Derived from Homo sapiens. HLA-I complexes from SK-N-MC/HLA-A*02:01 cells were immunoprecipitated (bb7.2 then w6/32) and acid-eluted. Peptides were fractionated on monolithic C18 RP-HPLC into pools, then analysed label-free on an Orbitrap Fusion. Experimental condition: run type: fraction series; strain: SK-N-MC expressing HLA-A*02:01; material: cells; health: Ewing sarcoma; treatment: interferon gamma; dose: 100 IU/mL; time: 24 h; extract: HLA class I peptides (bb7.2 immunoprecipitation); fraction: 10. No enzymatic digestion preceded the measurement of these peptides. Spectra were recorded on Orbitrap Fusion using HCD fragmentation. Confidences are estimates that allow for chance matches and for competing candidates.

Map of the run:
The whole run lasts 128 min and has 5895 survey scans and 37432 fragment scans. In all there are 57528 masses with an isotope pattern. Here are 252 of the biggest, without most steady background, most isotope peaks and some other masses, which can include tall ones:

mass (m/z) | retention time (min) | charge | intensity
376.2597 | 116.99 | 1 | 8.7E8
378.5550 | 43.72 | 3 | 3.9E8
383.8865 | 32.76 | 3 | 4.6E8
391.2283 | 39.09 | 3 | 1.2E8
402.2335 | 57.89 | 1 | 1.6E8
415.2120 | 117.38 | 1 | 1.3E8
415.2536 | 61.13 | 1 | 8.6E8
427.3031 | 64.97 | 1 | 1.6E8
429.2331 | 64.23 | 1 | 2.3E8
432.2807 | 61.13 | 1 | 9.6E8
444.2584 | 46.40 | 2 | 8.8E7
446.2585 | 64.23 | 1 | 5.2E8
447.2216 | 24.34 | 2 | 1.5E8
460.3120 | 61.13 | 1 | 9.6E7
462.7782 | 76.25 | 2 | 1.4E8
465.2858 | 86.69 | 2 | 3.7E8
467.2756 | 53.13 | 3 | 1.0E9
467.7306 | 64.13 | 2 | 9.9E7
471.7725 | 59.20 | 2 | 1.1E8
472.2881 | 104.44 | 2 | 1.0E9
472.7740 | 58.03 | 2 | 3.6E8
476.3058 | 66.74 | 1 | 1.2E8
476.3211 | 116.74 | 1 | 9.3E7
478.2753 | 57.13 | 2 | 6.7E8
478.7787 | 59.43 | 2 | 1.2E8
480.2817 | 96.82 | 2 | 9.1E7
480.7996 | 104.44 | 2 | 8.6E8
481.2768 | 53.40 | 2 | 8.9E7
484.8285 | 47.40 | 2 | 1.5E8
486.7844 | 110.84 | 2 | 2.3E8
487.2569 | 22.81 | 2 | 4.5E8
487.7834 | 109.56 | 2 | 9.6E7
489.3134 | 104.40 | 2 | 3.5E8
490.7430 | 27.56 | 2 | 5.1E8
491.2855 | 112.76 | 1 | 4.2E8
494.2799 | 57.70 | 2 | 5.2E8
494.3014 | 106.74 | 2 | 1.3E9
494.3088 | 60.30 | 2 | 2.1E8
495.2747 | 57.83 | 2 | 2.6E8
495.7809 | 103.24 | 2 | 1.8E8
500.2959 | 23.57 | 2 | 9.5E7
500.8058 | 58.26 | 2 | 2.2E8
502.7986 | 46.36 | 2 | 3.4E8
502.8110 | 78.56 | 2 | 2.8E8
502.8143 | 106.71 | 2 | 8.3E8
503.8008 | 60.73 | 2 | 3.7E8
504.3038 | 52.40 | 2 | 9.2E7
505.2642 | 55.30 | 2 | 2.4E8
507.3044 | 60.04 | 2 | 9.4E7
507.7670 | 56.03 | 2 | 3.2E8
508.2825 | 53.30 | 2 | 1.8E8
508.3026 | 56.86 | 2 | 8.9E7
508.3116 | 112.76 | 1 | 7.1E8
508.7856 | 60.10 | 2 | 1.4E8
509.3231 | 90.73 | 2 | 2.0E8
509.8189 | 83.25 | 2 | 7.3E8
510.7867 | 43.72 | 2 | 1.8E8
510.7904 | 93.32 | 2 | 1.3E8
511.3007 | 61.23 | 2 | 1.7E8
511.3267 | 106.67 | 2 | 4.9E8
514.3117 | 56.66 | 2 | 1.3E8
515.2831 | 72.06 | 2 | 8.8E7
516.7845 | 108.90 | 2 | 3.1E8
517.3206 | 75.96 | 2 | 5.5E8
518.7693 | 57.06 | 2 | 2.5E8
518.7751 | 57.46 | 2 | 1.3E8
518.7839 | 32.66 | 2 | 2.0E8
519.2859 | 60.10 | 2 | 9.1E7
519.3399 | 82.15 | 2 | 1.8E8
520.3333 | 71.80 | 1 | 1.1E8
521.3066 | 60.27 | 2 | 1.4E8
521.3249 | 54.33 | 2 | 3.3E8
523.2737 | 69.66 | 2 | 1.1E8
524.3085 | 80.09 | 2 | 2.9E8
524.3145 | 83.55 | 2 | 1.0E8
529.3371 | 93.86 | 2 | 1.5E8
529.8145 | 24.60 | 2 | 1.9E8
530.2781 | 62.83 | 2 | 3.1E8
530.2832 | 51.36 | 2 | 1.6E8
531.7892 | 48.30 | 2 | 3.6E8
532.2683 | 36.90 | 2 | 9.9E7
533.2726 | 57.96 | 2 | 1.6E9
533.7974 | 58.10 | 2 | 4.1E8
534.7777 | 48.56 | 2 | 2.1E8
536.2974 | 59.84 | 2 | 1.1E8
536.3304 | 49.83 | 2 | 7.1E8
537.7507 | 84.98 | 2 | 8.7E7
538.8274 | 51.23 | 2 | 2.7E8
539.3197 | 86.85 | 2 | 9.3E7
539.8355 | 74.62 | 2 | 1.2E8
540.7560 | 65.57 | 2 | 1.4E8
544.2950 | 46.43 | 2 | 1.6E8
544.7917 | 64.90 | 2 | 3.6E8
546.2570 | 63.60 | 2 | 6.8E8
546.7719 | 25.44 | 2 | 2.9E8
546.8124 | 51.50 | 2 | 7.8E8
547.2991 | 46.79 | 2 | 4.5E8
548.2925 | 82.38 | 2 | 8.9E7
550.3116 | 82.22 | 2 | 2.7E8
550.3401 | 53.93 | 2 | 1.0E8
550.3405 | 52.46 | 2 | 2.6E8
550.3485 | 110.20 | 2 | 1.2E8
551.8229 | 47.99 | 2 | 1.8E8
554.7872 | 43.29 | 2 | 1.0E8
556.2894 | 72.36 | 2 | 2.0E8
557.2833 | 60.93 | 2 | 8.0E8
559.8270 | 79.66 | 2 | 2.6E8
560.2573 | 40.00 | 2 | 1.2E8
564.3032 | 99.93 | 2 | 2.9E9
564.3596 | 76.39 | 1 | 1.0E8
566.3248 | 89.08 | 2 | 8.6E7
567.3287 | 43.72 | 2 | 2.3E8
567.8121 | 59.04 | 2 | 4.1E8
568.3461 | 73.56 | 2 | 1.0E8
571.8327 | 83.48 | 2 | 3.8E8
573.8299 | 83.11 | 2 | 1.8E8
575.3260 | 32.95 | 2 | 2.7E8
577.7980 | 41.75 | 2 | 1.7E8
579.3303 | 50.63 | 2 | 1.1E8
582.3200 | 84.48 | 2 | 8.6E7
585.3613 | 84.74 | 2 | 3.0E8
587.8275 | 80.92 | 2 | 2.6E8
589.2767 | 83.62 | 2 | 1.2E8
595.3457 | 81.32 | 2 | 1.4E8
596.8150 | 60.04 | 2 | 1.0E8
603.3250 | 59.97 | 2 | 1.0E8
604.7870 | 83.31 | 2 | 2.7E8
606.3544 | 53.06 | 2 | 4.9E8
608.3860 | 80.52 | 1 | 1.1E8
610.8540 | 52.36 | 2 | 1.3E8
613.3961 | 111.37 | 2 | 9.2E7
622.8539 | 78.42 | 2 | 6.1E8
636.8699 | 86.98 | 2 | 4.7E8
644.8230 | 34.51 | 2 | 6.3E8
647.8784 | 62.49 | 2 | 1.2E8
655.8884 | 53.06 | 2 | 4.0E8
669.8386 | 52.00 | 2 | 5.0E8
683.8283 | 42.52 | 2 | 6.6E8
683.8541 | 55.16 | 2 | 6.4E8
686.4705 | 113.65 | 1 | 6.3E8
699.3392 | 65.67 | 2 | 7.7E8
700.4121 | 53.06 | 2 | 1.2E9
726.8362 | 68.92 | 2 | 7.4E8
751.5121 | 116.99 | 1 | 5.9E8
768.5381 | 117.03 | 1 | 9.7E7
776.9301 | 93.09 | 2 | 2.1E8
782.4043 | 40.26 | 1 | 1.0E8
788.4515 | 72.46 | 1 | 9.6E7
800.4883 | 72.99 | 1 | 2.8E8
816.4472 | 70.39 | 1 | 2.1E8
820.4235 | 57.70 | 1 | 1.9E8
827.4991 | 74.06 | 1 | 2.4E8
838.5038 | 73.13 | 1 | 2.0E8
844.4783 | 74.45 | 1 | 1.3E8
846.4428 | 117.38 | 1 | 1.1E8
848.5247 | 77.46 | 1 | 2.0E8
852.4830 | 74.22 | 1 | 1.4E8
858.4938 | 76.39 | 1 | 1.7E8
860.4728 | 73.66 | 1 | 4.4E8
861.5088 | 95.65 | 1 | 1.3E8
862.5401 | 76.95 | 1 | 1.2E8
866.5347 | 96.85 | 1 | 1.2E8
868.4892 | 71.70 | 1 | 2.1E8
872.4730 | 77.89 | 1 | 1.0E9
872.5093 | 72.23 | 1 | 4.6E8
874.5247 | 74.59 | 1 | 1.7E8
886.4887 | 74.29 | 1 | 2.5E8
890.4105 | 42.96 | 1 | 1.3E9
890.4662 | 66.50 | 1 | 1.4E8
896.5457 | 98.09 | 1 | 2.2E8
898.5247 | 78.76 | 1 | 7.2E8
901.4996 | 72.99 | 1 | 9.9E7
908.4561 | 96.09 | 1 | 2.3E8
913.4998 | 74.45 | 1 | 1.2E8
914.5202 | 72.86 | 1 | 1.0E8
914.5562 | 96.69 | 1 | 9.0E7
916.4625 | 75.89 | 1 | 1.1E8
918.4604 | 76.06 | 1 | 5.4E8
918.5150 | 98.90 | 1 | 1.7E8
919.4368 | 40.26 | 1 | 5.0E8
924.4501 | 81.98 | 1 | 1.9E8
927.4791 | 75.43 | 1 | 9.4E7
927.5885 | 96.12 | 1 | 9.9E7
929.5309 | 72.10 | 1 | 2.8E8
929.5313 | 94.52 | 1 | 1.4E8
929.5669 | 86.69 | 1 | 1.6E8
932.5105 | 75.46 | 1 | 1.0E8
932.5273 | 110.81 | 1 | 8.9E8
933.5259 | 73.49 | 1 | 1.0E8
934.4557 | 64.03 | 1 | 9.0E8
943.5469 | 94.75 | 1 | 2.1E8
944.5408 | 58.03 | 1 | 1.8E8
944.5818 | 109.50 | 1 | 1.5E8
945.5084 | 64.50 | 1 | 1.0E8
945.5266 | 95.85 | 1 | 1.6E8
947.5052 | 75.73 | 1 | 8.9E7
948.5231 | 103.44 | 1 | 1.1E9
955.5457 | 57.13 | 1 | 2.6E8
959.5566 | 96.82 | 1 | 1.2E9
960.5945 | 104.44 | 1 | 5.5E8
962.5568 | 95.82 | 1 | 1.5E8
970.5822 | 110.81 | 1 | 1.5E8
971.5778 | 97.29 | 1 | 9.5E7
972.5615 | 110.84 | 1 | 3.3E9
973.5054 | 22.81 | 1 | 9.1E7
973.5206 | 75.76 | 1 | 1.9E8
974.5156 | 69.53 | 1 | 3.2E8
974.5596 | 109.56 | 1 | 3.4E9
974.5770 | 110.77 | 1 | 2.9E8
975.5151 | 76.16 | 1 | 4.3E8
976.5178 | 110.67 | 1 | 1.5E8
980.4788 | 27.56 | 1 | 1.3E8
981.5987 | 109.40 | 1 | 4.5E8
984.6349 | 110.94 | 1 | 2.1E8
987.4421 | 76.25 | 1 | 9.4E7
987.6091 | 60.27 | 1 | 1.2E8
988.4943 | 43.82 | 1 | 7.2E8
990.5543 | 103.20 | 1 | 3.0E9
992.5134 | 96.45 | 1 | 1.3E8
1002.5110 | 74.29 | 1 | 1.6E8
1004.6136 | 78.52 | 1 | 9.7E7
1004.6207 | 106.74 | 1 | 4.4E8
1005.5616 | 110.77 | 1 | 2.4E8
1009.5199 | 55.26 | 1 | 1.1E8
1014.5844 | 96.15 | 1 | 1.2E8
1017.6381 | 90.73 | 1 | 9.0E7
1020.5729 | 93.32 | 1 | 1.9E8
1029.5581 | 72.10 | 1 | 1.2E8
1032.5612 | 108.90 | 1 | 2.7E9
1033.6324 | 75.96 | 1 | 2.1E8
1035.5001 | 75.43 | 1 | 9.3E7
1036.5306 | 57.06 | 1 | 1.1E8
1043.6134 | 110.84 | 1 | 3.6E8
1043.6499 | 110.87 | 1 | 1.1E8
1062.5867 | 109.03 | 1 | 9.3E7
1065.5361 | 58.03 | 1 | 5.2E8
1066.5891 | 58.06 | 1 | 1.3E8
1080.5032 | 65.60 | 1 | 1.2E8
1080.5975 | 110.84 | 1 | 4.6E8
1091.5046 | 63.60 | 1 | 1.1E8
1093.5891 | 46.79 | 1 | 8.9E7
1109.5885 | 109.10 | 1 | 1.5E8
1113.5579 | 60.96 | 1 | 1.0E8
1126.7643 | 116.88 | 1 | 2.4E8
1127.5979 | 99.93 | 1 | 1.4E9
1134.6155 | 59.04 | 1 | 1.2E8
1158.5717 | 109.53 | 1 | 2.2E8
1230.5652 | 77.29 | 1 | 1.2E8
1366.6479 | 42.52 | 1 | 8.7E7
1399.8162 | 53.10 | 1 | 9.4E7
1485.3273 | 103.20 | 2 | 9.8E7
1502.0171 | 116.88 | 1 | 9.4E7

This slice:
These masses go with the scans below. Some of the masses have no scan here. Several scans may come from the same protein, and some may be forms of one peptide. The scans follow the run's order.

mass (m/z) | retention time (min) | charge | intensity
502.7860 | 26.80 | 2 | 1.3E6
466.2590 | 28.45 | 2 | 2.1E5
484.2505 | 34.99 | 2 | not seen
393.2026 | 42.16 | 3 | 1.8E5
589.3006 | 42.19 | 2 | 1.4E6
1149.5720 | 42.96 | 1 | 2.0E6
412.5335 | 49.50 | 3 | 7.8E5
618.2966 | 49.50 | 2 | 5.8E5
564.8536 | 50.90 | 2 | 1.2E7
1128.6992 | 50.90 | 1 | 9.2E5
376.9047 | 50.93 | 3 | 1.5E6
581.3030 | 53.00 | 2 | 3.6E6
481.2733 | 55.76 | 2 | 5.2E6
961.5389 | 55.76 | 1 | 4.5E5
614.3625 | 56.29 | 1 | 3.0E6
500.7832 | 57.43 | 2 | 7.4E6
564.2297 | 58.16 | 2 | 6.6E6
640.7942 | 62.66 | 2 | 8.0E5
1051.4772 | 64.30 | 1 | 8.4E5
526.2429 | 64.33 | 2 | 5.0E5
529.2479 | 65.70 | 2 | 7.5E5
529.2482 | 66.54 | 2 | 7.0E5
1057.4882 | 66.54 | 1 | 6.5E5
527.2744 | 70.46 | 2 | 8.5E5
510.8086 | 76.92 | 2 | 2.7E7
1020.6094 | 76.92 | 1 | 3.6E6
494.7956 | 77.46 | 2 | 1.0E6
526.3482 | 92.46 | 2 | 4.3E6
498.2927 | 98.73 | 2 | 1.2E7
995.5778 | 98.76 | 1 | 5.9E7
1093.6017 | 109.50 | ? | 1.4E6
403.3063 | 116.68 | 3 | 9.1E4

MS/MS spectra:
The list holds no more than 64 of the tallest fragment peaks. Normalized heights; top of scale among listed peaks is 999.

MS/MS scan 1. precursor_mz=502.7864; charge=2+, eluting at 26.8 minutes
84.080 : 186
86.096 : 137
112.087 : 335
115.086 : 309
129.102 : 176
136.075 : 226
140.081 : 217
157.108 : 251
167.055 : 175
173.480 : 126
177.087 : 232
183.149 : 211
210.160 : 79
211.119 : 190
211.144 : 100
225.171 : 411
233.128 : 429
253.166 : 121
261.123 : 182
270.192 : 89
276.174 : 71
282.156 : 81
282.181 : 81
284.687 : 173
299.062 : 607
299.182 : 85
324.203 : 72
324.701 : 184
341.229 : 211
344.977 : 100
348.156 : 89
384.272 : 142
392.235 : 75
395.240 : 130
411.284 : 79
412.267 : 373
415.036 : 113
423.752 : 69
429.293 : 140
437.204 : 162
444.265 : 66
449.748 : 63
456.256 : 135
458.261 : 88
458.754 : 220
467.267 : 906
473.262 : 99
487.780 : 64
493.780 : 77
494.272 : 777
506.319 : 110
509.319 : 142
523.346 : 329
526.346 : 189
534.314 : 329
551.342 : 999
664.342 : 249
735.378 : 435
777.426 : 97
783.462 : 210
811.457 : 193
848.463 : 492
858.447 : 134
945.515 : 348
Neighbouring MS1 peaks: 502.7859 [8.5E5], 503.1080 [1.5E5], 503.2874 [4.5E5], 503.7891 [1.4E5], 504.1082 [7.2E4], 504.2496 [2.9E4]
Shortlist:
1. RLAARPYSA (confidence 99%)
Source protein: DNA repair protein complementing XP-A cells (XPA, P23025)
Peak assignments: 86.096: Imm-L/I; 112.087: Imm-R-NH3; 136.075: Imm-Y; 177.087: y2; 253.166: b2-NH3; 270.192: b2; 276.174: b5-NH3++; 284.687: b5++; 299.182: internal AAR; 324.203: b3-NH3; 324.701: b6-NH3++; 341.229: b3; 348.156: internal PYS; 384.272: a4; 395.240: b4-NH3; 412.267: b4; 437.204: y4; 449.748: b8-NH3++; 458.261: b8++; 493.780: precursor-H2O++; 494.272: precursor-NH3++; 551.342: b5-NH3; 664.342: y6; 735.378: y7; 811.457: b7-NH3; 848.463: y8

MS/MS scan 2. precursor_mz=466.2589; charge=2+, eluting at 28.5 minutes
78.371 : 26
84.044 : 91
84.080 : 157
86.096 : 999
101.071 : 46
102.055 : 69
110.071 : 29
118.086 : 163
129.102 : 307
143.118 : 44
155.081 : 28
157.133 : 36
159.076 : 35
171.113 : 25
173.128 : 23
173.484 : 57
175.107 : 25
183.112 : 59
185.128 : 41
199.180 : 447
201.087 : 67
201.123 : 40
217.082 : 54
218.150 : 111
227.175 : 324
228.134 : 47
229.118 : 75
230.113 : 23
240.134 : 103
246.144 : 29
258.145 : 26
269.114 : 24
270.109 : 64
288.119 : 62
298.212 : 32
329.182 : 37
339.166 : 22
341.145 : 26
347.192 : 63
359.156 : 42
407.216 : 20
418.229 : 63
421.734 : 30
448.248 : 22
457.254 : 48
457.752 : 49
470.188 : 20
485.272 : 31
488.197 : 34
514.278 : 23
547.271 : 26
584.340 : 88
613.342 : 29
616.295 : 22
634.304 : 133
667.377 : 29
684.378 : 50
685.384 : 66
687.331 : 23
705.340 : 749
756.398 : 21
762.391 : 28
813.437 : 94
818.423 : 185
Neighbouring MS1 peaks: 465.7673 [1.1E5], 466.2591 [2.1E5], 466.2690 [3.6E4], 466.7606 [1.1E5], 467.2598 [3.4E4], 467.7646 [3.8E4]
Shortlist:
1. ILASEAEKA (confidence 99%)
Source protein: Stomatin-like protein 2, mitochondrial (STOML2, Q9UJZ1)
Peak assignments: 84.044: Imm-E-H2O; 84.080: Imm-K-NH3; 86.096: Imm-L/I; 102.055: Imm-E; 157.133: internal LA-CO; 159.076: internal AS; 185.128: internal LA; 199.180: a2; 201.087: internal EA; 201.123: y2-NH3; 217.082: internal SE; 218.150: y2; 227.175: b2; 240.134: internal EK-H2O; 258.145: internal EK; 270.109: internal ASE-H2O; 288.119: internal ASE; 298.212: b3; 329.182: y3-H2O; 347.192: y3; 359.156: internal ASEA; 418.229: y4; 421.734: b8++; 457.254: precursor-H2O++; 457.752: precursor-H2O++ 13C; 547.271: y5; 616.295: y6-H2O; 634.304: y6; 687.331: y7-H2O; 705.340: y7; 818.423: y8

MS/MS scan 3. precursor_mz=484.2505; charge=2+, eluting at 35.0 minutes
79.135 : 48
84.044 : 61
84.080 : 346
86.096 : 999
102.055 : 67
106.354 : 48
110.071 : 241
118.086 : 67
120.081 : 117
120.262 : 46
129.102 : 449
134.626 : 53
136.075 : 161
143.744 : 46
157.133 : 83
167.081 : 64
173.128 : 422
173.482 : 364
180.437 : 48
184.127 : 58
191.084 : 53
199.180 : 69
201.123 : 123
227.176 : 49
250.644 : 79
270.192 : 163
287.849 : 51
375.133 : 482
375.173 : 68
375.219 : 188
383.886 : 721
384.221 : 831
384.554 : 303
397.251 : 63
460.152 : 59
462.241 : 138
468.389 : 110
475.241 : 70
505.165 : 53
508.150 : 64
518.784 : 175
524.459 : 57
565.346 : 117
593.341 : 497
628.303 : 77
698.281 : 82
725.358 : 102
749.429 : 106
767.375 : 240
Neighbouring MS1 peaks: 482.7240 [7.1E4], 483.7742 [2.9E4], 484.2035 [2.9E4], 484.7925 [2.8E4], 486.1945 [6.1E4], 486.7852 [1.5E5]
Shortlist: unidentified

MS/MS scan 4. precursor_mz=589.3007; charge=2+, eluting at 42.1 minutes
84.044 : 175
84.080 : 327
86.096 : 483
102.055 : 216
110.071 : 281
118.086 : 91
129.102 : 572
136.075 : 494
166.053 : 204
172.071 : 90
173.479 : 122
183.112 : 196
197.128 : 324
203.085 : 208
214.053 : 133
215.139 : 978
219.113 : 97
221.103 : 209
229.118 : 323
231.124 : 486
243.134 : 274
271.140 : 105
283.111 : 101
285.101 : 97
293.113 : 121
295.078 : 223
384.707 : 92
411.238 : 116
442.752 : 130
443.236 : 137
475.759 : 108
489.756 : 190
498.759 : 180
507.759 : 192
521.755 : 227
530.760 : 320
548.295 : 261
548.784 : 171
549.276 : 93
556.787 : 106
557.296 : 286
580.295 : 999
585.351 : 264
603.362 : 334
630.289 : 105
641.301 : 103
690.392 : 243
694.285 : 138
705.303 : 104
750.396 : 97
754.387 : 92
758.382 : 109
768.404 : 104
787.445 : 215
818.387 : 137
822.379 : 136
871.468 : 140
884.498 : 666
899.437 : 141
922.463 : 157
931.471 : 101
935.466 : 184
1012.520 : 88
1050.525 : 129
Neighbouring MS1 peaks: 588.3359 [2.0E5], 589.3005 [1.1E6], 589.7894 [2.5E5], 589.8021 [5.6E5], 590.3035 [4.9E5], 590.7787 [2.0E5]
Shortlist:
1. ELLKHM[+15.9949]YEV (confidence 99%)
Source protein: Protein ELYS (AHCTF1, Q8WYP5)
Peak assignments: 84.044: Imm-E-H2O; 84.080: Imm-K-NH3; 86.096: Imm-L/I; 102.055: a1; 110.071: Imm-H; 118.086: y1; 136.075: Imm-Y; 215.139: a2; 229.118: y2-H2O; 243.134: b2; 285.101: internal HM[+15.9949]; 293.113: internal YE; 384.707: b6++; 521.755: b8-H2O++; 530.760: b8++; 557.296: precursor-CH4SO++; 580.295: precursor-H2O++; 603.362: b5-H2O; 630.289: y5-CH4SO; 694.285: y5; 750.396: b6-H2O; 758.382: y6-CH4SO; 768.404: b6; 822.379: y6; 871.468: y7-CH4SO; 931.471: b7; 935.466: y7

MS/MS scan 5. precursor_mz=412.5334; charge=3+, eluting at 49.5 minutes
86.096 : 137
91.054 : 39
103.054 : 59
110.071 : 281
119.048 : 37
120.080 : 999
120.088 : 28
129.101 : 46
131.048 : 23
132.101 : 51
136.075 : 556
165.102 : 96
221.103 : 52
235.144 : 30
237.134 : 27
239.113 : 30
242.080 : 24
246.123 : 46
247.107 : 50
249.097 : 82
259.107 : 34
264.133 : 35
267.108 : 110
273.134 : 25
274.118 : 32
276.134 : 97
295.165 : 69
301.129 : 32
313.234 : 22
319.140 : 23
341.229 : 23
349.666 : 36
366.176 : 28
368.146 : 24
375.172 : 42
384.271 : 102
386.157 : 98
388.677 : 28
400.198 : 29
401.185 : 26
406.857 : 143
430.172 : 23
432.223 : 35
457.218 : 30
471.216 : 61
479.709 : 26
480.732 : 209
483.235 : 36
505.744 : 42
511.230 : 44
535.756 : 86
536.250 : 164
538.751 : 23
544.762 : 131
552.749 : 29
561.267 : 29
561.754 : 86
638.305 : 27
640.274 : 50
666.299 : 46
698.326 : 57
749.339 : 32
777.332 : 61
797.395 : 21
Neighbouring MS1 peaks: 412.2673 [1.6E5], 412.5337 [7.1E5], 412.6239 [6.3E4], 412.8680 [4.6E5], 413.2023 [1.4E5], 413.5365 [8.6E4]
Shortlist:
1. FQYVHEHYL (confidence 99%)
Source protein: Glycoprotein-N-acetylgalactosamine 3-beta-galactosyltransferase 1 (C1GALT1, Q9NS00)
Peak assignments: 86.096: Imm-L/I; 110.071: Imm-H; 120.080: Imm-F; 132.101: y1; 136.075: Imm-Y; 237.134: internal VH; 239.113: internal HE-CO; 249.097: internal HE-H2O; 259.107: b2-NH3; 267.108: internal HE; 273.134: internal HY-CO; 276.134: b2; 295.165: y2; 301.129: internal HY; 349.666: y5++; 366.176: internal VHE; 400.198: internal YVH; 406.857: precursor-NH3+++; 430.172: internal EHY; 432.223: y3; 471.216: b7++; 480.732: y7++; 535.756: y8-H2O++; 536.250: y8-NH3++; 544.762: y8++; 552.749: b8++; 561.267: y4; 698.326: y5; 797.395: y6

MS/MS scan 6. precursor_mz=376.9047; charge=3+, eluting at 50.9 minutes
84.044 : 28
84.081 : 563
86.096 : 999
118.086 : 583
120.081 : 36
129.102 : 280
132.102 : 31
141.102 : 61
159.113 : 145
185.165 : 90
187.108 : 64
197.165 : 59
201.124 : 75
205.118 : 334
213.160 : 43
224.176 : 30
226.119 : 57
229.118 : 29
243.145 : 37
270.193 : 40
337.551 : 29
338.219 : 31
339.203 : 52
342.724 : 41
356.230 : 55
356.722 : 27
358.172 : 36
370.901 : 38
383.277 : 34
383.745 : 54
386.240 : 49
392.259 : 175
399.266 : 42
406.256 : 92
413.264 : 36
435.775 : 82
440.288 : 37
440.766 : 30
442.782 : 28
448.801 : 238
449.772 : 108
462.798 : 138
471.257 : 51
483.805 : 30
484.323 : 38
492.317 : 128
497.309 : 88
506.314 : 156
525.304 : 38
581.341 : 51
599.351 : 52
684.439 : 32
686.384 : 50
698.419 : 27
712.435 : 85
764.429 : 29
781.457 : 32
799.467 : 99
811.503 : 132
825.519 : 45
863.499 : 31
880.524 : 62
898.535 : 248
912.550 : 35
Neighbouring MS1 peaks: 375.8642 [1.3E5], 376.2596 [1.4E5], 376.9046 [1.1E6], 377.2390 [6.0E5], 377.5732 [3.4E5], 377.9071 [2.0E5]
Shortlist:
1. KLNKDIVISV (confidence 98%)
Source protein: X-ray repair cross-complementing protein 6 (XRCC6, P12956)
Peak assignments: 84.081: Imm-K-NH3; 86.096: Imm-L/I; 118.086: y1; 185.165: internal IV-CO; 187.108: y2-H2O; 201.124: internal IS; 205.118: y2; 213.160: internal IV; 224.176: b2-H2O; 229.118: internal DI; 243.145: internal NK; 338.219: b3-H2O; 339.203: b3-NH3; 356.230: b3; 356.722: b6++; 358.172: internal NKD; 370.901: precursor-H2O+++; 406.256: b7++; 462.798: b8++; 471.257: internal LNKD; 484.323: b4; 497.309: b9-H2O++; 506.314: b9++; 581.341: b5-H2O; 599.351: b5; 684.439: a6; 712.435: b6; 811.503: b7

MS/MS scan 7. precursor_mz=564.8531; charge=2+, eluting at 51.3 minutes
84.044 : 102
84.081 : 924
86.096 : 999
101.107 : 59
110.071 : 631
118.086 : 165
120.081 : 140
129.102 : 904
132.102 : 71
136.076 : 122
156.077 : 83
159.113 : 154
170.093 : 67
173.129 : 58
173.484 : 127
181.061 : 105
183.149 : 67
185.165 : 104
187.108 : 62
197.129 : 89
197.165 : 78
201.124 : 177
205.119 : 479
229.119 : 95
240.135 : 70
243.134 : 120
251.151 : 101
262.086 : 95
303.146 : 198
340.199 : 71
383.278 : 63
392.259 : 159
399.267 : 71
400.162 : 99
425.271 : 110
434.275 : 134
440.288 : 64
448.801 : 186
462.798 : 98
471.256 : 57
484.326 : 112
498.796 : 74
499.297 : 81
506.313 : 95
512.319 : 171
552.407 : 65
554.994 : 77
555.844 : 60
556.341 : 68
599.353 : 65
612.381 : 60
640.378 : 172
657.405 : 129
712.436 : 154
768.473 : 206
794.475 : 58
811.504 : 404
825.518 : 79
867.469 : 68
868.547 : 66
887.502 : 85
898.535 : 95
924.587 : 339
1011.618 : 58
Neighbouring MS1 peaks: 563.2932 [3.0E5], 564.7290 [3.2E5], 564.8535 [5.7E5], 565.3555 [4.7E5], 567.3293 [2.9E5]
Same neutral mass as scan 6, in a different charge state and at about the same time. Recurring here: scan 6's b4, b5, b6, b7, b8++, b9++, y1 and y2.
Shortlist:
1. KLNKDIVISV (confidence 99%)
Source protein: X-ray repair cross-complementing protein 6 (XRCC6, P12956)
Peak assignments: 84.081: Imm-K-NH3; 86.096: Imm-L/I; 101.107: a1; 118.086: y1; 187.108: y2-H2O; 205.119: y2; 462.798: b8++; 471.256: internal LNKD; 484.326: b4; 506.313: b9++; 555.844: precursor-H2O++; 556.341: precursor-NH3++; 599.353: b5; 712.436: b6; 794.475: b7-NH3; 811.504: b7; 924.587: b8; 1011.618: b9

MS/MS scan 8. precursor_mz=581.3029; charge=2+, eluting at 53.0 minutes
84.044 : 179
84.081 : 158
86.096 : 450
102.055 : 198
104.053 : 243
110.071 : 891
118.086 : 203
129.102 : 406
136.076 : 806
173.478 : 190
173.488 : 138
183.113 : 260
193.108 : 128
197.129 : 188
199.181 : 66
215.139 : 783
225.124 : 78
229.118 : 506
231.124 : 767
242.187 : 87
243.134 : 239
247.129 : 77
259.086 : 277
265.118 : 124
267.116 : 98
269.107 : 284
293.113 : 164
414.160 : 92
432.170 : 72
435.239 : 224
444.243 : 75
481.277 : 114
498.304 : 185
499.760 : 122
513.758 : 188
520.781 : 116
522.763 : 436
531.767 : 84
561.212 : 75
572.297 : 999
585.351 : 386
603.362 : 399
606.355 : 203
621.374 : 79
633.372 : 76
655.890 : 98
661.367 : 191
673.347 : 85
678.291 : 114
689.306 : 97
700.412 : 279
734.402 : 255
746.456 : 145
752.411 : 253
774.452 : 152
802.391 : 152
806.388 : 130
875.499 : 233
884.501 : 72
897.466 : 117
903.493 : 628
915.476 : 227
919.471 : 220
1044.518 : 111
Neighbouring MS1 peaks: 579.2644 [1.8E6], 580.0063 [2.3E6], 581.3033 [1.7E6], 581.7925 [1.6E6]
Against scan 4, the neutral mass is about 16.00 Da lighter. Recurring here: that scan's b2 and y1. Moved by the same mass, divided by the ion's charge: scan 4's b6 to 752.411, b7 to 915.476, b8++ to 522.763, y5 to 678.291, y6 to 806.388.
Shortlist:
1. ELLKHMYEV (confidence 99%)
Source protein: Protein ELYS (AHCTF1, Q8WYP5)
Peak assignments: 84.044: Imm-E-H2O; 84.081: Imm-K-NH3; 86.096: Imm-L/I; 102.055: a1; 104.053: Imm-M; 110.071: Imm-H; 118.086: y1; 136.076: Imm-Y; 215.139: a2; 225.124: b2-H2O; 229.118: y2-H2O; 242.187: internal LK; 243.134: b2; 247.129: y2; 265.118: internal YE-CO; 269.107: internal HM; 293.113: internal YE; 432.170: internal HMY; 513.758: b8-H2O++; 522.763: b8++; 561.212: internal HMYE; 572.297: precursor-H2O++; 603.362: b5-H2O; 621.374: b5; 678.291: y5; 734.402: b6-H2O; 752.411: b6; 806.388: y6; 897.466: b7-H2O; 915.476: b7; 919.471: y7; 1044.518: b8

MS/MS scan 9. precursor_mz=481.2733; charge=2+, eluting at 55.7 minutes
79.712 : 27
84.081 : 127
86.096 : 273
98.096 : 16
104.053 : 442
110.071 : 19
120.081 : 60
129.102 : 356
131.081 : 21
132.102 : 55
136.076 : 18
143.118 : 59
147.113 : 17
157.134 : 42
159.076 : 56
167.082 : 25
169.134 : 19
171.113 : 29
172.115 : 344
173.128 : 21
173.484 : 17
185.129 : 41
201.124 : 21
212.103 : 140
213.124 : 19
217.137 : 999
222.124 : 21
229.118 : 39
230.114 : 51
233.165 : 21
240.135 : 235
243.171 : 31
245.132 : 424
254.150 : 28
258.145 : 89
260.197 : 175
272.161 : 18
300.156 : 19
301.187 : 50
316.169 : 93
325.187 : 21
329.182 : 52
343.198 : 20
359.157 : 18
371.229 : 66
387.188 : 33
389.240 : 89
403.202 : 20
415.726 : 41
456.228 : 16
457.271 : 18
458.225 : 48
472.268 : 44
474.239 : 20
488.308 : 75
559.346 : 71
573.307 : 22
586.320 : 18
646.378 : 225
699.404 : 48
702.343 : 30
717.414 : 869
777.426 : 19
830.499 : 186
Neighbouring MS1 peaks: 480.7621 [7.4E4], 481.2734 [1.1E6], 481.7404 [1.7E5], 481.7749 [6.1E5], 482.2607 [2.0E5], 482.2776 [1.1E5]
Shortlist:
1. MLASAVEKL (confidence 99%)
Source protein: Inositol 1,4,5-trisphosphate-gated calcium channel ITPR3 (ITPR3, Q14573)
Peak assignments: 84.081: Imm-K-NH3; 86.096: Imm-L/I; 104.053: Imm-M; 131.081: internal AS-CO; 132.102: y1; 143.118: internal AV-CO; 157.134: internal LA-CO; 159.076: internal AS; 171.113: internal AV; 185.129: internal LA; 201.124: internal VE-CO; 212.103: internal ASA-H2O; 217.137: a2; 229.118: internal VE; 230.114: internal ASA; 240.135: internal EK-H2O; 243.171: y2-NH3; 245.132: b2; 254.150: internal LAS-H2O; 258.145: internal EK; 260.197: y2; 272.161: internal LAS; 300.156: internal AVE; 316.169: b3; 329.182: internal ASAV; 343.198: internal LASA; 371.229: y3-H2O; 387.188: internal SAVE; 389.240: y3; 403.202: b4; 415.726: b8++; 456.228: b5-H2O; 472.268: precursor-H2O++; 474.239: b5; 488.308: y4; 559.346: y5; 573.307: b6; 646.378: y6; 699.404: y7-H2O; 702.343: b7; 717.414: y7; 830.499: y8

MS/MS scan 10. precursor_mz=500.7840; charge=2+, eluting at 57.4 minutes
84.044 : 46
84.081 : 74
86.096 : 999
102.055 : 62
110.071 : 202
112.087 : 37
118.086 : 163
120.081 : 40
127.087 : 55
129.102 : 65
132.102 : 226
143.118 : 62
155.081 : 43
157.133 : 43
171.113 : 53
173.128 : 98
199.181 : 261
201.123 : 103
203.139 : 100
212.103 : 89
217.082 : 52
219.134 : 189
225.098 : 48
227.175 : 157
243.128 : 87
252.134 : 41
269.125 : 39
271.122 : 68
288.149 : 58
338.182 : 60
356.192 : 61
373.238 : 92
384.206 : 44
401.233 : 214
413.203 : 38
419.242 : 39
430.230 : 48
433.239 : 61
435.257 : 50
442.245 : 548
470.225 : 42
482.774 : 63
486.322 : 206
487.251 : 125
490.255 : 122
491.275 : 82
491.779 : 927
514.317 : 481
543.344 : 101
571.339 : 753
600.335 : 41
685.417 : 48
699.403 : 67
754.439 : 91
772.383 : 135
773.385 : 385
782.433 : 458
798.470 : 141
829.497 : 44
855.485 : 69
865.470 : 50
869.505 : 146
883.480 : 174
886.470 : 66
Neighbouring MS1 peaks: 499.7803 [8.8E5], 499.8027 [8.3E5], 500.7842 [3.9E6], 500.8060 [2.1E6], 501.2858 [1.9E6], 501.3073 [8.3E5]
Shortlist:
1. RMLLGPNTV (confidence 99%)
Source protein: Cytochrome P450 26B1 (CYP26B1, Q9NR63)
Peak assignments: 86.096: Imm-L/I; 112.087: Imm-R-NH3; 118.086: y1; 127.087: internal GP-CO; 143.118: internal LG-CO; 155.081: internal GP; 171.113: internal LG; 199.181: internal LL-CO; 201.123: y2-H2O; 212.103: internal PN; 219.134: y2; 227.175: internal LL; 269.125: internal GPN; 271.122: b2-NH3; 288.149: b2; 373.238: a3; 384.206: b3-NH3; 401.233: b3; 413.203: y4-NH3; 430.230: y4; 433.239: b8-H2O++; 442.245: b8++; 470.225: y5-NH3; 486.322: a4; 487.251: y5; 491.779: precursor-H2O++; 514.317: b4; 543.344: a5; 571.339: b5; 600.335: y6; 754.439: a7; 782.433: b7; 855.485: a8; 865.470: b8-H2O; 883.480: b8

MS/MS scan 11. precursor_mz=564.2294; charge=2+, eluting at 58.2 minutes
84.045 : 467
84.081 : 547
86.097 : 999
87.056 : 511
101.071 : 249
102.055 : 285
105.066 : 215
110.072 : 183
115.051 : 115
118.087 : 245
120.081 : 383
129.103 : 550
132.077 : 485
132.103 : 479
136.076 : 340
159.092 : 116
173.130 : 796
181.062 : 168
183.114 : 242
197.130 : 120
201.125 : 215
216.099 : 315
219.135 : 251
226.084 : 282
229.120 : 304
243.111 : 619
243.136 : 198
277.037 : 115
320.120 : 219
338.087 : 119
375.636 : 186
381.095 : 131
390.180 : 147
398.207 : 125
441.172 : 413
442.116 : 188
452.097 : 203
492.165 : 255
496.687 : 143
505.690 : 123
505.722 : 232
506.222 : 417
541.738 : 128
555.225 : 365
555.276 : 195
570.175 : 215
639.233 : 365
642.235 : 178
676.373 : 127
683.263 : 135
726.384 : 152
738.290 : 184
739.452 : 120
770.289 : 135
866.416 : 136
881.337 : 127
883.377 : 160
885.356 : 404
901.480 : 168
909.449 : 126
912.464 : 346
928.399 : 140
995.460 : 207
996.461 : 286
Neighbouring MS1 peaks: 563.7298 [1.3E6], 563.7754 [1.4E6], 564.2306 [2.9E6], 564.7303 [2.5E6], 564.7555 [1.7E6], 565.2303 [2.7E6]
Shortlist: not identified

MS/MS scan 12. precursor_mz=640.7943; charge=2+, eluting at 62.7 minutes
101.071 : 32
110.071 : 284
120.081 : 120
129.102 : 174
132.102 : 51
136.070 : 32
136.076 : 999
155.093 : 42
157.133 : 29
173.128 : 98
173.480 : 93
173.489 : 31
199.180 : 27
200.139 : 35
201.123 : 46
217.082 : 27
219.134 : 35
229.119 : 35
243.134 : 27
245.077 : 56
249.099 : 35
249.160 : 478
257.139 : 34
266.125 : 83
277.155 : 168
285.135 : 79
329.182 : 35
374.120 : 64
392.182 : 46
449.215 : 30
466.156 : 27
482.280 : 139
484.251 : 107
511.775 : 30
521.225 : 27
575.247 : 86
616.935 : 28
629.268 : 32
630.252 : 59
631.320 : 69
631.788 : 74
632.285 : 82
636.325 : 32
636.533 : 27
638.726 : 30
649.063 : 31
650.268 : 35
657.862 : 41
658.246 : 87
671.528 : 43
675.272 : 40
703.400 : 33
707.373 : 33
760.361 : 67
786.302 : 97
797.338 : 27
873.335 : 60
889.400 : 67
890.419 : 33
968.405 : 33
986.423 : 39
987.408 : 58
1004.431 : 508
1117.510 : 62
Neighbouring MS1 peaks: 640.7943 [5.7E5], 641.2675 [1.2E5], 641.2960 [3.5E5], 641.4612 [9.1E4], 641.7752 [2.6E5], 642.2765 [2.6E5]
Shortlist:
1. YLDEEFHQSL (confidence 99%)
Source protein: E3 ubiquitin-protein ligase HECW1 (HECW1, Q76N89) (or a close relative)
Peak assignments: 101.071: Imm-Q; 110.071: Imm-H; 120.081: Imm-F; 132.102: y1; 136.076: Imm-Y; 201.123: y2-H2O; 217.082: internal DE-CO; 219.134: y2; 229.119: internal LD; 245.077: internal DE; 249.160: a2; 257.139: internal FH-CO; 266.125: internal HQ; 277.155: b2; 285.135: internal FH; 329.182: y3-H2O; 374.120: internal DEE; 392.182: b3; 484.251: y4; 521.225: b4; 575.247: b9++; 631.320: y5; 631.788: precursor-H2O++; 632.285: precursor-NH3++; 650.268: b5; 760.361: y6; 797.338: b6; 889.400: y7; 986.423: y8-H2O; 987.408: y8-NH3; 1004.431: y8; 1117.510: y9

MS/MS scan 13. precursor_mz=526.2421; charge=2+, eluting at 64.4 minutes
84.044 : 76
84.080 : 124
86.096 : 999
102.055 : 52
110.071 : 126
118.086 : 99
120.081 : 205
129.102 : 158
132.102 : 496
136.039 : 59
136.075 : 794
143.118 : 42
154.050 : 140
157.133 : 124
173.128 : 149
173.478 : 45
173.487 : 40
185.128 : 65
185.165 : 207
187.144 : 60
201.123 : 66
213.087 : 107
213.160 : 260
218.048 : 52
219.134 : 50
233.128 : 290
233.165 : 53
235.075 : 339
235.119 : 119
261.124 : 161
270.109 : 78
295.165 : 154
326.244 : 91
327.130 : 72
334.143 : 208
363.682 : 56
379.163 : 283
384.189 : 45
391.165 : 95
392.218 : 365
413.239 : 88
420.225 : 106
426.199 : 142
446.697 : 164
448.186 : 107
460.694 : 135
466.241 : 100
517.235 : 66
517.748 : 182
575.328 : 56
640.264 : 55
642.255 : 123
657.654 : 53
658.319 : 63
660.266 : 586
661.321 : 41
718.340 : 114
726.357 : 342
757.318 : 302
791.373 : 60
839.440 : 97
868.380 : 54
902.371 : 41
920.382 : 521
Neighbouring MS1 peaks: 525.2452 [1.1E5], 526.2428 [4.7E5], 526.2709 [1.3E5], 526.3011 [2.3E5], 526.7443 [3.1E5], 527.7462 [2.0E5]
Shortlist:
1. SM[+15.9949]VGGPDPYL (confidence 99%)
Source protein: Protein argonaute-4 (AGO4, Q9HCK5)
Peak assignments: 86.096: Imm-L/I; 132.102: y1; 136.075: Imm-Y; 213.087: internal PD; 233.128: internal PY-CO; 235.075: b2; 261.124: internal PY; 270.109: internal GPD; 295.165: y2; 327.130: internal GGPD; 334.143: b3; 384.189: b5-CH4SO; 391.165: b4; 392.218: y3; 448.186: b5; 517.235: precursor-H2O++; 642.255: b7-H2O; 660.266: b7; 661.321: y6; 718.340: y7; 757.318: b8; 902.371: b9-H2O; 920.382: b9

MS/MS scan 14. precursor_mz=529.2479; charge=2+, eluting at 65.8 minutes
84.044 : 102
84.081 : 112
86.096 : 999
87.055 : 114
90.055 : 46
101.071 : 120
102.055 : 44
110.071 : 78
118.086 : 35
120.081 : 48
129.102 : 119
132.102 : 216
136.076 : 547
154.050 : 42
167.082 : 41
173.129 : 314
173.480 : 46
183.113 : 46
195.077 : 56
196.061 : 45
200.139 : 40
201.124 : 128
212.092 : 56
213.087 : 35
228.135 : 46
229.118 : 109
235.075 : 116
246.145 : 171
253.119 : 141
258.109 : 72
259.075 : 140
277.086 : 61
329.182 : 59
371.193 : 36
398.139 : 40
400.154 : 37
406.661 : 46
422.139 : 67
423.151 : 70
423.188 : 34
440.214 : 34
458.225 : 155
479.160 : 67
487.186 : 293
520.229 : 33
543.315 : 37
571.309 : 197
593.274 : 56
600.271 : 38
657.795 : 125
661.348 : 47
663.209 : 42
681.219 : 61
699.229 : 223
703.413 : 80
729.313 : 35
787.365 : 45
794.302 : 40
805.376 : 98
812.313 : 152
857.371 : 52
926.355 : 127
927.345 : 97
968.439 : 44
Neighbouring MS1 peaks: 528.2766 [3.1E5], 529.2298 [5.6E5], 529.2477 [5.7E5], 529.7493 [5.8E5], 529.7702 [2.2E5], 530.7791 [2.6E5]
Shortlist:
1. SLQEISM[+15.9949]YA (confidence 99%)
Source protein: Fanconi anemia group M protein (FANCM, Q8IYD8)
Peak assignments: 84.044: Imm-E-H2O; 86.096: Imm-L/I; 90.055: y1; 101.071: Imm-Q; 102.055: Imm-E; 136.076: Imm-Y; 173.129: a2; 183.113: b2-H2O; 201.124: b2; 235.075: internal SM[+15.9949]; 253.119: y2; 258.109: internal QE; 329.182: b3; 371.193: internal LQE; 398.139: internal SM[+15.9949]Y; 400.154: y3; 423.188: y4-CH4SO; 440.214: b4-H2O; 458.225: b4; 487.186: y4; 543.315: a5; 571.309: b5; 600.271: y5; 729.313: y6; 787.365: b7-H2O; 805.376: b7; 857.371: y7; 968.439: b8

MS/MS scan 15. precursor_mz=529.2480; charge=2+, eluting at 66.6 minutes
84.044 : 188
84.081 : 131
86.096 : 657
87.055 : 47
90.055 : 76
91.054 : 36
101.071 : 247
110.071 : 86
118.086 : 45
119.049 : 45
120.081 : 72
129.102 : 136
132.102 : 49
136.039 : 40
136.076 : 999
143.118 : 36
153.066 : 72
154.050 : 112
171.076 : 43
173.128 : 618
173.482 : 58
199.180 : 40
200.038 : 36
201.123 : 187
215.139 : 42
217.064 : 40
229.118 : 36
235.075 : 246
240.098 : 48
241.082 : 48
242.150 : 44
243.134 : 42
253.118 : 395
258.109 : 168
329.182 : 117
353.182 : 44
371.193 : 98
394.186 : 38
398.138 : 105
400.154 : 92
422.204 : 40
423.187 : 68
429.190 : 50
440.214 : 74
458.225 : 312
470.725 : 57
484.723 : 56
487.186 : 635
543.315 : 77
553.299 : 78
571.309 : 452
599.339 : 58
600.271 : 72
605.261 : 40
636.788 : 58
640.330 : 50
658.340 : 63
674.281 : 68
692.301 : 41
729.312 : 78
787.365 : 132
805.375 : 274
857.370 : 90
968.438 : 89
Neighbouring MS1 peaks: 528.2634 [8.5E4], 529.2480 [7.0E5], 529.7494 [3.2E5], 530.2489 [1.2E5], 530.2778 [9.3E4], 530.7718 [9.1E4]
Same precursor as scan 14. Shared peaks include that scan's b8, y1, y2, y3, y4, y5, y6 and y7.
Shortlist:
1. SLQEISM[+15.9949]YA (confidence 99%)
Source protein: Fanconi anemia group M protein (FANCM, Q8IYD8)
Peak assignments: 84.044: Imm-E-H2O; 86.096: Imm-L/I; 90.055: y1; 101.071: Imm-Q; 136.076: Imm-Y; 173.128: a2; 201.123: b2; 215.139: internal EI-CO; 217.064: internal SM[+15.9949]-H2O; 235.075: internal SM[+15.9949]; 240.098: internal QE-H2O; 242.150: internal LQ; 243.134: internal EI; 253.118: y2; 258.109: internal QE; 329.182: b3; 353.182: internal LQE-H2O; 371.193: internal LQE; 398.138: internal SM[+15.9949]Y; 400.154: y3; 423.187: y4-CH4SO; 440.214: b4-H2O; 458.225: b4; 487.186: y4; 543.315: a5; 553.299: b5-H2O; 571.309: b5; 600.271: y5; 640.330: b6-H2O; 658.340: b6; 729.312: y6; 787.365: b7-H2O; 805.375: b7; 857.370: y7; 968.438: b8

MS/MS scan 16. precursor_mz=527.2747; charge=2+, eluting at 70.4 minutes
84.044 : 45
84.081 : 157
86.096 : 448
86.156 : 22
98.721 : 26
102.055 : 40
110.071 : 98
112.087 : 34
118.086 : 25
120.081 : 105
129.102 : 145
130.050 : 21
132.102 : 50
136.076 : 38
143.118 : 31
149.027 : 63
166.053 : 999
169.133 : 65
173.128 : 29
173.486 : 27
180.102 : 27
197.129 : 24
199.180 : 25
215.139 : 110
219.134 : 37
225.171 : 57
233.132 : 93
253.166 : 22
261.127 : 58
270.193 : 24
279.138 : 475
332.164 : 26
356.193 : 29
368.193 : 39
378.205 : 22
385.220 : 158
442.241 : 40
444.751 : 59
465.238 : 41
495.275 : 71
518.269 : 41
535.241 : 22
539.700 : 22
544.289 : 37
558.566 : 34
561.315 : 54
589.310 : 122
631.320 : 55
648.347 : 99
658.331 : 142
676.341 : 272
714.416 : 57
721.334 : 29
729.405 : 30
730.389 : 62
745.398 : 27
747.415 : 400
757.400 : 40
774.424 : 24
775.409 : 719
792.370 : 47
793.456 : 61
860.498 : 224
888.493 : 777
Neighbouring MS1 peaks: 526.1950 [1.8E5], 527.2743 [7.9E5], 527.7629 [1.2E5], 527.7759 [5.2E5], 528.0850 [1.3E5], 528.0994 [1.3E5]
Shortlist:
1. RLDGFSVLM[+15.9949] (confidence 99%)
Source protein: Hsp70-binding protein 1 (HSPBP1, Q9NZL4)
Peak assignments: 86.096: Imm-L/I; 102.055: y1-CH4SO; 112.087: Imm-R-NH3; 120.081: Imm-F; 166.053: y1; 215.139: y2-CH4SO; 253.166: b2-NH3; 270.193: b2; 279.138: y2; 368.193: b3-NH3; 378.205: y3; 385.220: b3; 442.241: b4; 444.751: b8++; 465.238: y4; 495.275: precursor-CH4SO++; 518.269: precursor-H2O++; 561.315: a5; 589.310: b5; 648.347: a6; 658.331: b6-H2O; 676.341: b6; 747.415: a7; 757.400: b7-H2O; 775.409: b7; 860.498: a8; 888.493: b8
Looks chimeric with: M[+15.9949]LASMFHSL/2 at m/z 526.75, with 132.102: y1; 219.134: y2; 261.127: b2; 332.164: b3; 356.193: y3; 721.334: y6; 792.370: y7

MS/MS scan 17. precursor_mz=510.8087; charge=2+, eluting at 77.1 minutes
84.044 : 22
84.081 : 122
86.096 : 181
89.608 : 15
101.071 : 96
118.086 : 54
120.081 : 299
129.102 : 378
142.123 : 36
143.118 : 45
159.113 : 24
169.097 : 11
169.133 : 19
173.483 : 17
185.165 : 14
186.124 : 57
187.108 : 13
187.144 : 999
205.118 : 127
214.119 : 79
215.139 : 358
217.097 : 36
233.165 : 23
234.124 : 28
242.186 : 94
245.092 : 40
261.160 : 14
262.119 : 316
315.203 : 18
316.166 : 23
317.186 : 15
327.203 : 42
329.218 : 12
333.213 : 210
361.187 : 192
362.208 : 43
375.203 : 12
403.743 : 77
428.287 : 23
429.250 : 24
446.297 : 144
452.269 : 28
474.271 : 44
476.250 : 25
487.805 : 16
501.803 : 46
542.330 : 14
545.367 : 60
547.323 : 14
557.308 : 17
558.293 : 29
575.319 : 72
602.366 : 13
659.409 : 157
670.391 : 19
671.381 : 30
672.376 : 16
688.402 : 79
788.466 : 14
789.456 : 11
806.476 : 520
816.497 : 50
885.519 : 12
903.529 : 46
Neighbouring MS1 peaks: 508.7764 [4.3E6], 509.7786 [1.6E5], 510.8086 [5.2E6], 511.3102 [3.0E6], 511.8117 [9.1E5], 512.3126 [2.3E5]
Shortlist:
1. TLFNVIKSV (confidence 99%)
Source protein: Inositol 1,4,5-trisphosphate-gated calcium channel ITPR3 (ITPR3, Q14573)
Peak assignments: 84.081: Imm-K-NH3; 86.096: Imm-L/I; 118.086: y1; 120.081: Imm-F; 186.124: internal NV-CO; 187.108: y2-H2O; 187.144: a2; 205.118: y2; 214.119: internal NV; 215.139: b2; 233.165: internal LF-CO; 234.124: internal FN-CO; 242.186: internal IK; 261.160: internal LF; 262.119: internal FN; 315.203: y3-H2O; 327.203: internal NVI; 329.218: internal IKS; 333.213: y3; 361.187: internal FNV; 362.208: b3; 375.203: internal LFN; 403.743: y7++; 428.287: y4-H2O; 446.297: y4; 452.269: b8++; 474.271: internal LFNV; 476.250: b4; 501.803: precursor-H2O++; 545.367: y5; 547.323: a5; 557.308: b5-H2O; 558.293: b5-NH3; 575.319: b5; 659.409: y6; 670.391: b6-H2O; 671.381: b6-NH3; 688.402: b6; 788.466: y7-H2O; 789.456: y7-NH3; 806.476: y7; 816.497: b7; 885.519: b8-H2O; 903.529: b8

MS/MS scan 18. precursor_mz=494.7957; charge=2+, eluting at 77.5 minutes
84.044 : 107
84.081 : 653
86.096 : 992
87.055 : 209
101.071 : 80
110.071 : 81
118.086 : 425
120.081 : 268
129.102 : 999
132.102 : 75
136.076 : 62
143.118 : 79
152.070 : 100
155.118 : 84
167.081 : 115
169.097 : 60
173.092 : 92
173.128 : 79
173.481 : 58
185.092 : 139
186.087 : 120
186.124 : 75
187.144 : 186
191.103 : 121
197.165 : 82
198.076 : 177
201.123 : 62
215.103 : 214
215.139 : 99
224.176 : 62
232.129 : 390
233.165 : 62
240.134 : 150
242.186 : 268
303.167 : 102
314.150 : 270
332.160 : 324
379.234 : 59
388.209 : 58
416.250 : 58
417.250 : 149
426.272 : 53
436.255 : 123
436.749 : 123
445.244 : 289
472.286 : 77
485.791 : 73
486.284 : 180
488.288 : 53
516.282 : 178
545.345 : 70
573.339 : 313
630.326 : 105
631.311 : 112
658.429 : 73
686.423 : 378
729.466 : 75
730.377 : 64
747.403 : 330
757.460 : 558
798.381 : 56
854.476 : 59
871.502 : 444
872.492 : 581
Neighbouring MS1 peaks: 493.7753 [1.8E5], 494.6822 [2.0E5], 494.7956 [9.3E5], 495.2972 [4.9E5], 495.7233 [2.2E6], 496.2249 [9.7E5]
Shortlist:
1. KLPSFLANV (confidence 99%)
Source protein: N-acetylgalactosamine kinase (GALK2, Q01415)
Peak assignments: 84.081: Imm-K-NH3; 86.096: Imm-L/I; 87.055: Imm-N; 118.086: y1; 120.081: Imm-F; 167.081: internal PS-H2O; 185.092: internal PS; 186.087: internal AN; 215.103: y2-NH3; 224.176: b2-H2O; 232.129: y2; 242.186: b2; 303.167: y3; 314.150: internal PSF-H2O; 332.160: internal PSF; 379.234: b7++; 416.250: y4; 426.272: b4; 436.255: b8++; 445.244: internal LPSF; 485.791: precursor-H2O++; 486.284: precursor-NH3++; 516.282: internal PSFLA; 545.345: a5; 573.339: b5; 630.326: internal PSFLAN; 658.429: a6; 686.423: b6; 729.466: a7; 730.377: y7-NH3; 747.403: y7; 757.460: b7; 854.476: b8-NH3; 871.502: b8

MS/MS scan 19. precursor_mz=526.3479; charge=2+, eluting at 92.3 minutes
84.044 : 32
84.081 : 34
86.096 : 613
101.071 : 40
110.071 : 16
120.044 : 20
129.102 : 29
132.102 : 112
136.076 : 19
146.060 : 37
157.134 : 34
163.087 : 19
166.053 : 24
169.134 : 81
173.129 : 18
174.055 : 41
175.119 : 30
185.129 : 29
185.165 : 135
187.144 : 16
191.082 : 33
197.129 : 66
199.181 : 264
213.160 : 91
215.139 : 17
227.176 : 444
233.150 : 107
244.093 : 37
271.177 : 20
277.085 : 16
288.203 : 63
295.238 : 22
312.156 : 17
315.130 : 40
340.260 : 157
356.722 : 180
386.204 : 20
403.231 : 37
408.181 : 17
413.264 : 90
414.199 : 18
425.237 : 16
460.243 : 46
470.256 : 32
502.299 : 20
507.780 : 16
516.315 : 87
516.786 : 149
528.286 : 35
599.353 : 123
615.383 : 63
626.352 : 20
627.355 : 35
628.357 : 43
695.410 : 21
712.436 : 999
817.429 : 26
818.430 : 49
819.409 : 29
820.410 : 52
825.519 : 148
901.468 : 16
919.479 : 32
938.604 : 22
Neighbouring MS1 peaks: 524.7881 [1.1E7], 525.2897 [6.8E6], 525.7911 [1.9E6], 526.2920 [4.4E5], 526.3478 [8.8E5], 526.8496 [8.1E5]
Shortlist:
1. ILIPVLDRI (confidence 99%)
Source protein: Stomatin-like protein 2, mitochondrial (STOML2, Q9UJZ1)
Peak assignments: 86.096: Imm-L/I; 132.102: y1; 169.134: internal PV-CO; 185.165: internal VL-CO; 197.129: internal PV; 199.181: a2; 213.160: internal VL; 227.176: b2; 271.177: y2-NH3; 288.203: y2; 340.260: b3; 356.722: y6++; 386.204: y3-NH3; 403.231: y3; 413.264: y7++; 425.237: internal PVLD; 516.315: y4; 615.383: y5; 695.410: y6-NH3; 712.436: y6; 825.519: y7; 938.604: y8

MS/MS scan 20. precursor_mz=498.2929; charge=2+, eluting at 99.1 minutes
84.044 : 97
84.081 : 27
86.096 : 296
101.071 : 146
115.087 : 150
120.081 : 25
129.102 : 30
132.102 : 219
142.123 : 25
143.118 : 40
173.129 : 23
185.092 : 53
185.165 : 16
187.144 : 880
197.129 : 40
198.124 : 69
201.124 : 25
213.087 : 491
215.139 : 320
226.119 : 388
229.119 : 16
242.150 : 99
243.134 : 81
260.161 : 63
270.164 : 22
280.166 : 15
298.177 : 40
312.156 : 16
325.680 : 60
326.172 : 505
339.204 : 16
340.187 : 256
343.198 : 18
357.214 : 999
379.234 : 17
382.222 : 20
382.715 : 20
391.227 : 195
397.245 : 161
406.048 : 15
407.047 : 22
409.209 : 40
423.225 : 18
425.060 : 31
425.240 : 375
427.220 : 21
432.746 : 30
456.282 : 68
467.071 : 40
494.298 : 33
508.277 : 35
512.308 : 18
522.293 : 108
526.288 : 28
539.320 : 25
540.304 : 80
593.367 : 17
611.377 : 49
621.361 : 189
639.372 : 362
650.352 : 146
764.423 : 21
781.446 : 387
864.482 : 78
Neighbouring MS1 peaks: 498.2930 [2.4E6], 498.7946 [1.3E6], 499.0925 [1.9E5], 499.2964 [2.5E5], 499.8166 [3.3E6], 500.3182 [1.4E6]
Shortlist:
1. TLPDLVPQL (confidence 99%)
Source protein: WD repeat-containing protein 43 (WDR43, Q15061)
Peak assignments: 84.044: Imm-Q-NH3; 86.096: Imm-L/I; 101.071: Imm-Q; 132.102: y1; 185.092: internal PD-CO; 187.144: a2; 197.129: b2-H2O; 198.124: internal PQ-CO; 201.124: internal DL-CO; 213.087: internal PD; 215.139: b2; 226.119: internal PQ; 229.119: internal DL; 242.150: y2-H2O; 243.134: y2-NH3; 260.161: y2; 326.172: internal LPD; 339.204: y3-H2O; 340.187: y3-NH3; 357.214: y3; 409.209: b4-H2O; 425.240: internal PDLV; 427.220: b4; 456.282: y4; 512.308: a5; 522.293: b5-H2O; 540.304: b5; 611.377: a6; 621.361: b6-H2O; 639.372: b6; 650.352: internal PDLVPQ; 764.423: y7-NH3; 781.446: y7; 864.482: b8

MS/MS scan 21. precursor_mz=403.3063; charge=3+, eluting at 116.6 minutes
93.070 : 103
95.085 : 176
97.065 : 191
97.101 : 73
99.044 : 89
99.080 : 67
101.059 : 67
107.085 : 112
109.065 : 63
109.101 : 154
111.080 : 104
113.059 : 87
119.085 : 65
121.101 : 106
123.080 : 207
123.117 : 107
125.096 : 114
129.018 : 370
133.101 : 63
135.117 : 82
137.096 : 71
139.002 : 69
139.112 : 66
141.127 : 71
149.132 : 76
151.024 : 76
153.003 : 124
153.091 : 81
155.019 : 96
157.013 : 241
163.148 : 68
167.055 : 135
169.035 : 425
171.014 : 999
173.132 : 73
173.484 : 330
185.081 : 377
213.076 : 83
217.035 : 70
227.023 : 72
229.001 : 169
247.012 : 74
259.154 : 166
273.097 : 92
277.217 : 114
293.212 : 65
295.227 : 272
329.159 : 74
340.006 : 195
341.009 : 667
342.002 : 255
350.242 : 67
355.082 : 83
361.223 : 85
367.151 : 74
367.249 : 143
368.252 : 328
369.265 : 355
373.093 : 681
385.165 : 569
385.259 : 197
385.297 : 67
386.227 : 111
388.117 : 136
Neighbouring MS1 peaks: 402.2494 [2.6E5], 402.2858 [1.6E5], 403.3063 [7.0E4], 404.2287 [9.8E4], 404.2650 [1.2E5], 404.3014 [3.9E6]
Shortlist: unknown

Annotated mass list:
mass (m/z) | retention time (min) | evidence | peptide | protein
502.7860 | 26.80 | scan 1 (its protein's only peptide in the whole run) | RLAARPYSA | XPA (rests on one peptide)
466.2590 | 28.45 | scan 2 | ILASEAEKA | STOML2
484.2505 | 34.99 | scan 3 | unlabelled | -
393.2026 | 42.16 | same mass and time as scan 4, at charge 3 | ELLKHM[+15.9949]YEV | AHCTF1
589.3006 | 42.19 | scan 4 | ELLKHM[+15.9949]YEV | AHCTF1
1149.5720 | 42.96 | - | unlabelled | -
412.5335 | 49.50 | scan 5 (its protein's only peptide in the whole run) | FQYVHEHYL | C1GALT1 (rests on one peptide)
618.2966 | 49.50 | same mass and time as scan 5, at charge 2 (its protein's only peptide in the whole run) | FQYVHEHYL | C1GALT1 (rests on one peptide)
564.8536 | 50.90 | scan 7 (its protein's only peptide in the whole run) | KLNKDIVISV | XRCC6 (rests on one peptide)
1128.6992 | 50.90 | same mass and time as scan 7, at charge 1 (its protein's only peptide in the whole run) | KLNKDIVISV | XRCC6 (rests on one peptide)
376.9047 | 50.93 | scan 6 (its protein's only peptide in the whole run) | KLNKDIVISV | XRCC6 (rests on one peptide)
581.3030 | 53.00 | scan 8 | ELLKHMYEV | AHCTF1
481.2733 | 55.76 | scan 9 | MLASAVEKL | ITPR3
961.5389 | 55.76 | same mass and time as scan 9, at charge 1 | MLASAVEKL | ITPR3
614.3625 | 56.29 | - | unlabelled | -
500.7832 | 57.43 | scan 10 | RMLLGPNTV | CYP26B1
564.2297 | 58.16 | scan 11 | unlabelled | -
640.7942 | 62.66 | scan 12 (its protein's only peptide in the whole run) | YLDEEFHQSL | HECW1 (or a close relative) (rests on one peptide)
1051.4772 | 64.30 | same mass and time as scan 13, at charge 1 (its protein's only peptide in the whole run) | SM[+15.9949]VGGPDPYL | AGO4 (rests on one peptide)
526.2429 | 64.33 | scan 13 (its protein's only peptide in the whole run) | SM[+15.9949]VGGPDPYL | AGO4 (rests on one peptide)
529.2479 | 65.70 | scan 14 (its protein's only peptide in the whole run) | SLQEISM[+15.9949]YA | FANCM (rests on one peptide)
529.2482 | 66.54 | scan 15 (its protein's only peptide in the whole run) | SLQEISM[+15.9949]YA | FANCM (rests on one peptide)
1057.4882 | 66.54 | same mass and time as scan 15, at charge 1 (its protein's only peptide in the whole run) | SLQEISM[+15.9949]YA | FANCM (rests on one peptide)
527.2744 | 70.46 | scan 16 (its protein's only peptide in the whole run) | RLDGFSVLM[+15.9949] | HSPBP1 (rests on one peptide)
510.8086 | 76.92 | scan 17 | TLFNVIKSV | ITPR3
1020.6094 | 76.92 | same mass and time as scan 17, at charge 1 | TLFNVIKSV | ITPR3
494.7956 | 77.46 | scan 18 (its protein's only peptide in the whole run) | KLPSFLANV | GALK2 (rests on one peptide)
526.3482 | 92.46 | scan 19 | ILIPVLDRI | STOML2
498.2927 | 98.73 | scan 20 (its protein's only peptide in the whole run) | TLPDLVPQL | WDR43 (rests on one peptide)
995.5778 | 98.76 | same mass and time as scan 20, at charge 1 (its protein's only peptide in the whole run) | TLPDLVPQL | WDR43 (rests on one peptide)
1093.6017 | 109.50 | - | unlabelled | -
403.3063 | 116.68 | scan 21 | unlabelled | -

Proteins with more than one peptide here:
- Scans 2 and 19: 2 peptides of Stomatin-like protein 2, mitochondrial (STOML2, Q9UJZ1). These scans cover residues 65-73 and 226-234 of its 356 residues.
- Scans 9 and 17: 2 peptides of Inositol 1,4,5-trisphosphate-gated calcium channel ITPR3 (ITPR3, Q14573). These scans cover residues 451-459 and 2354-2362 of its 2671 residues.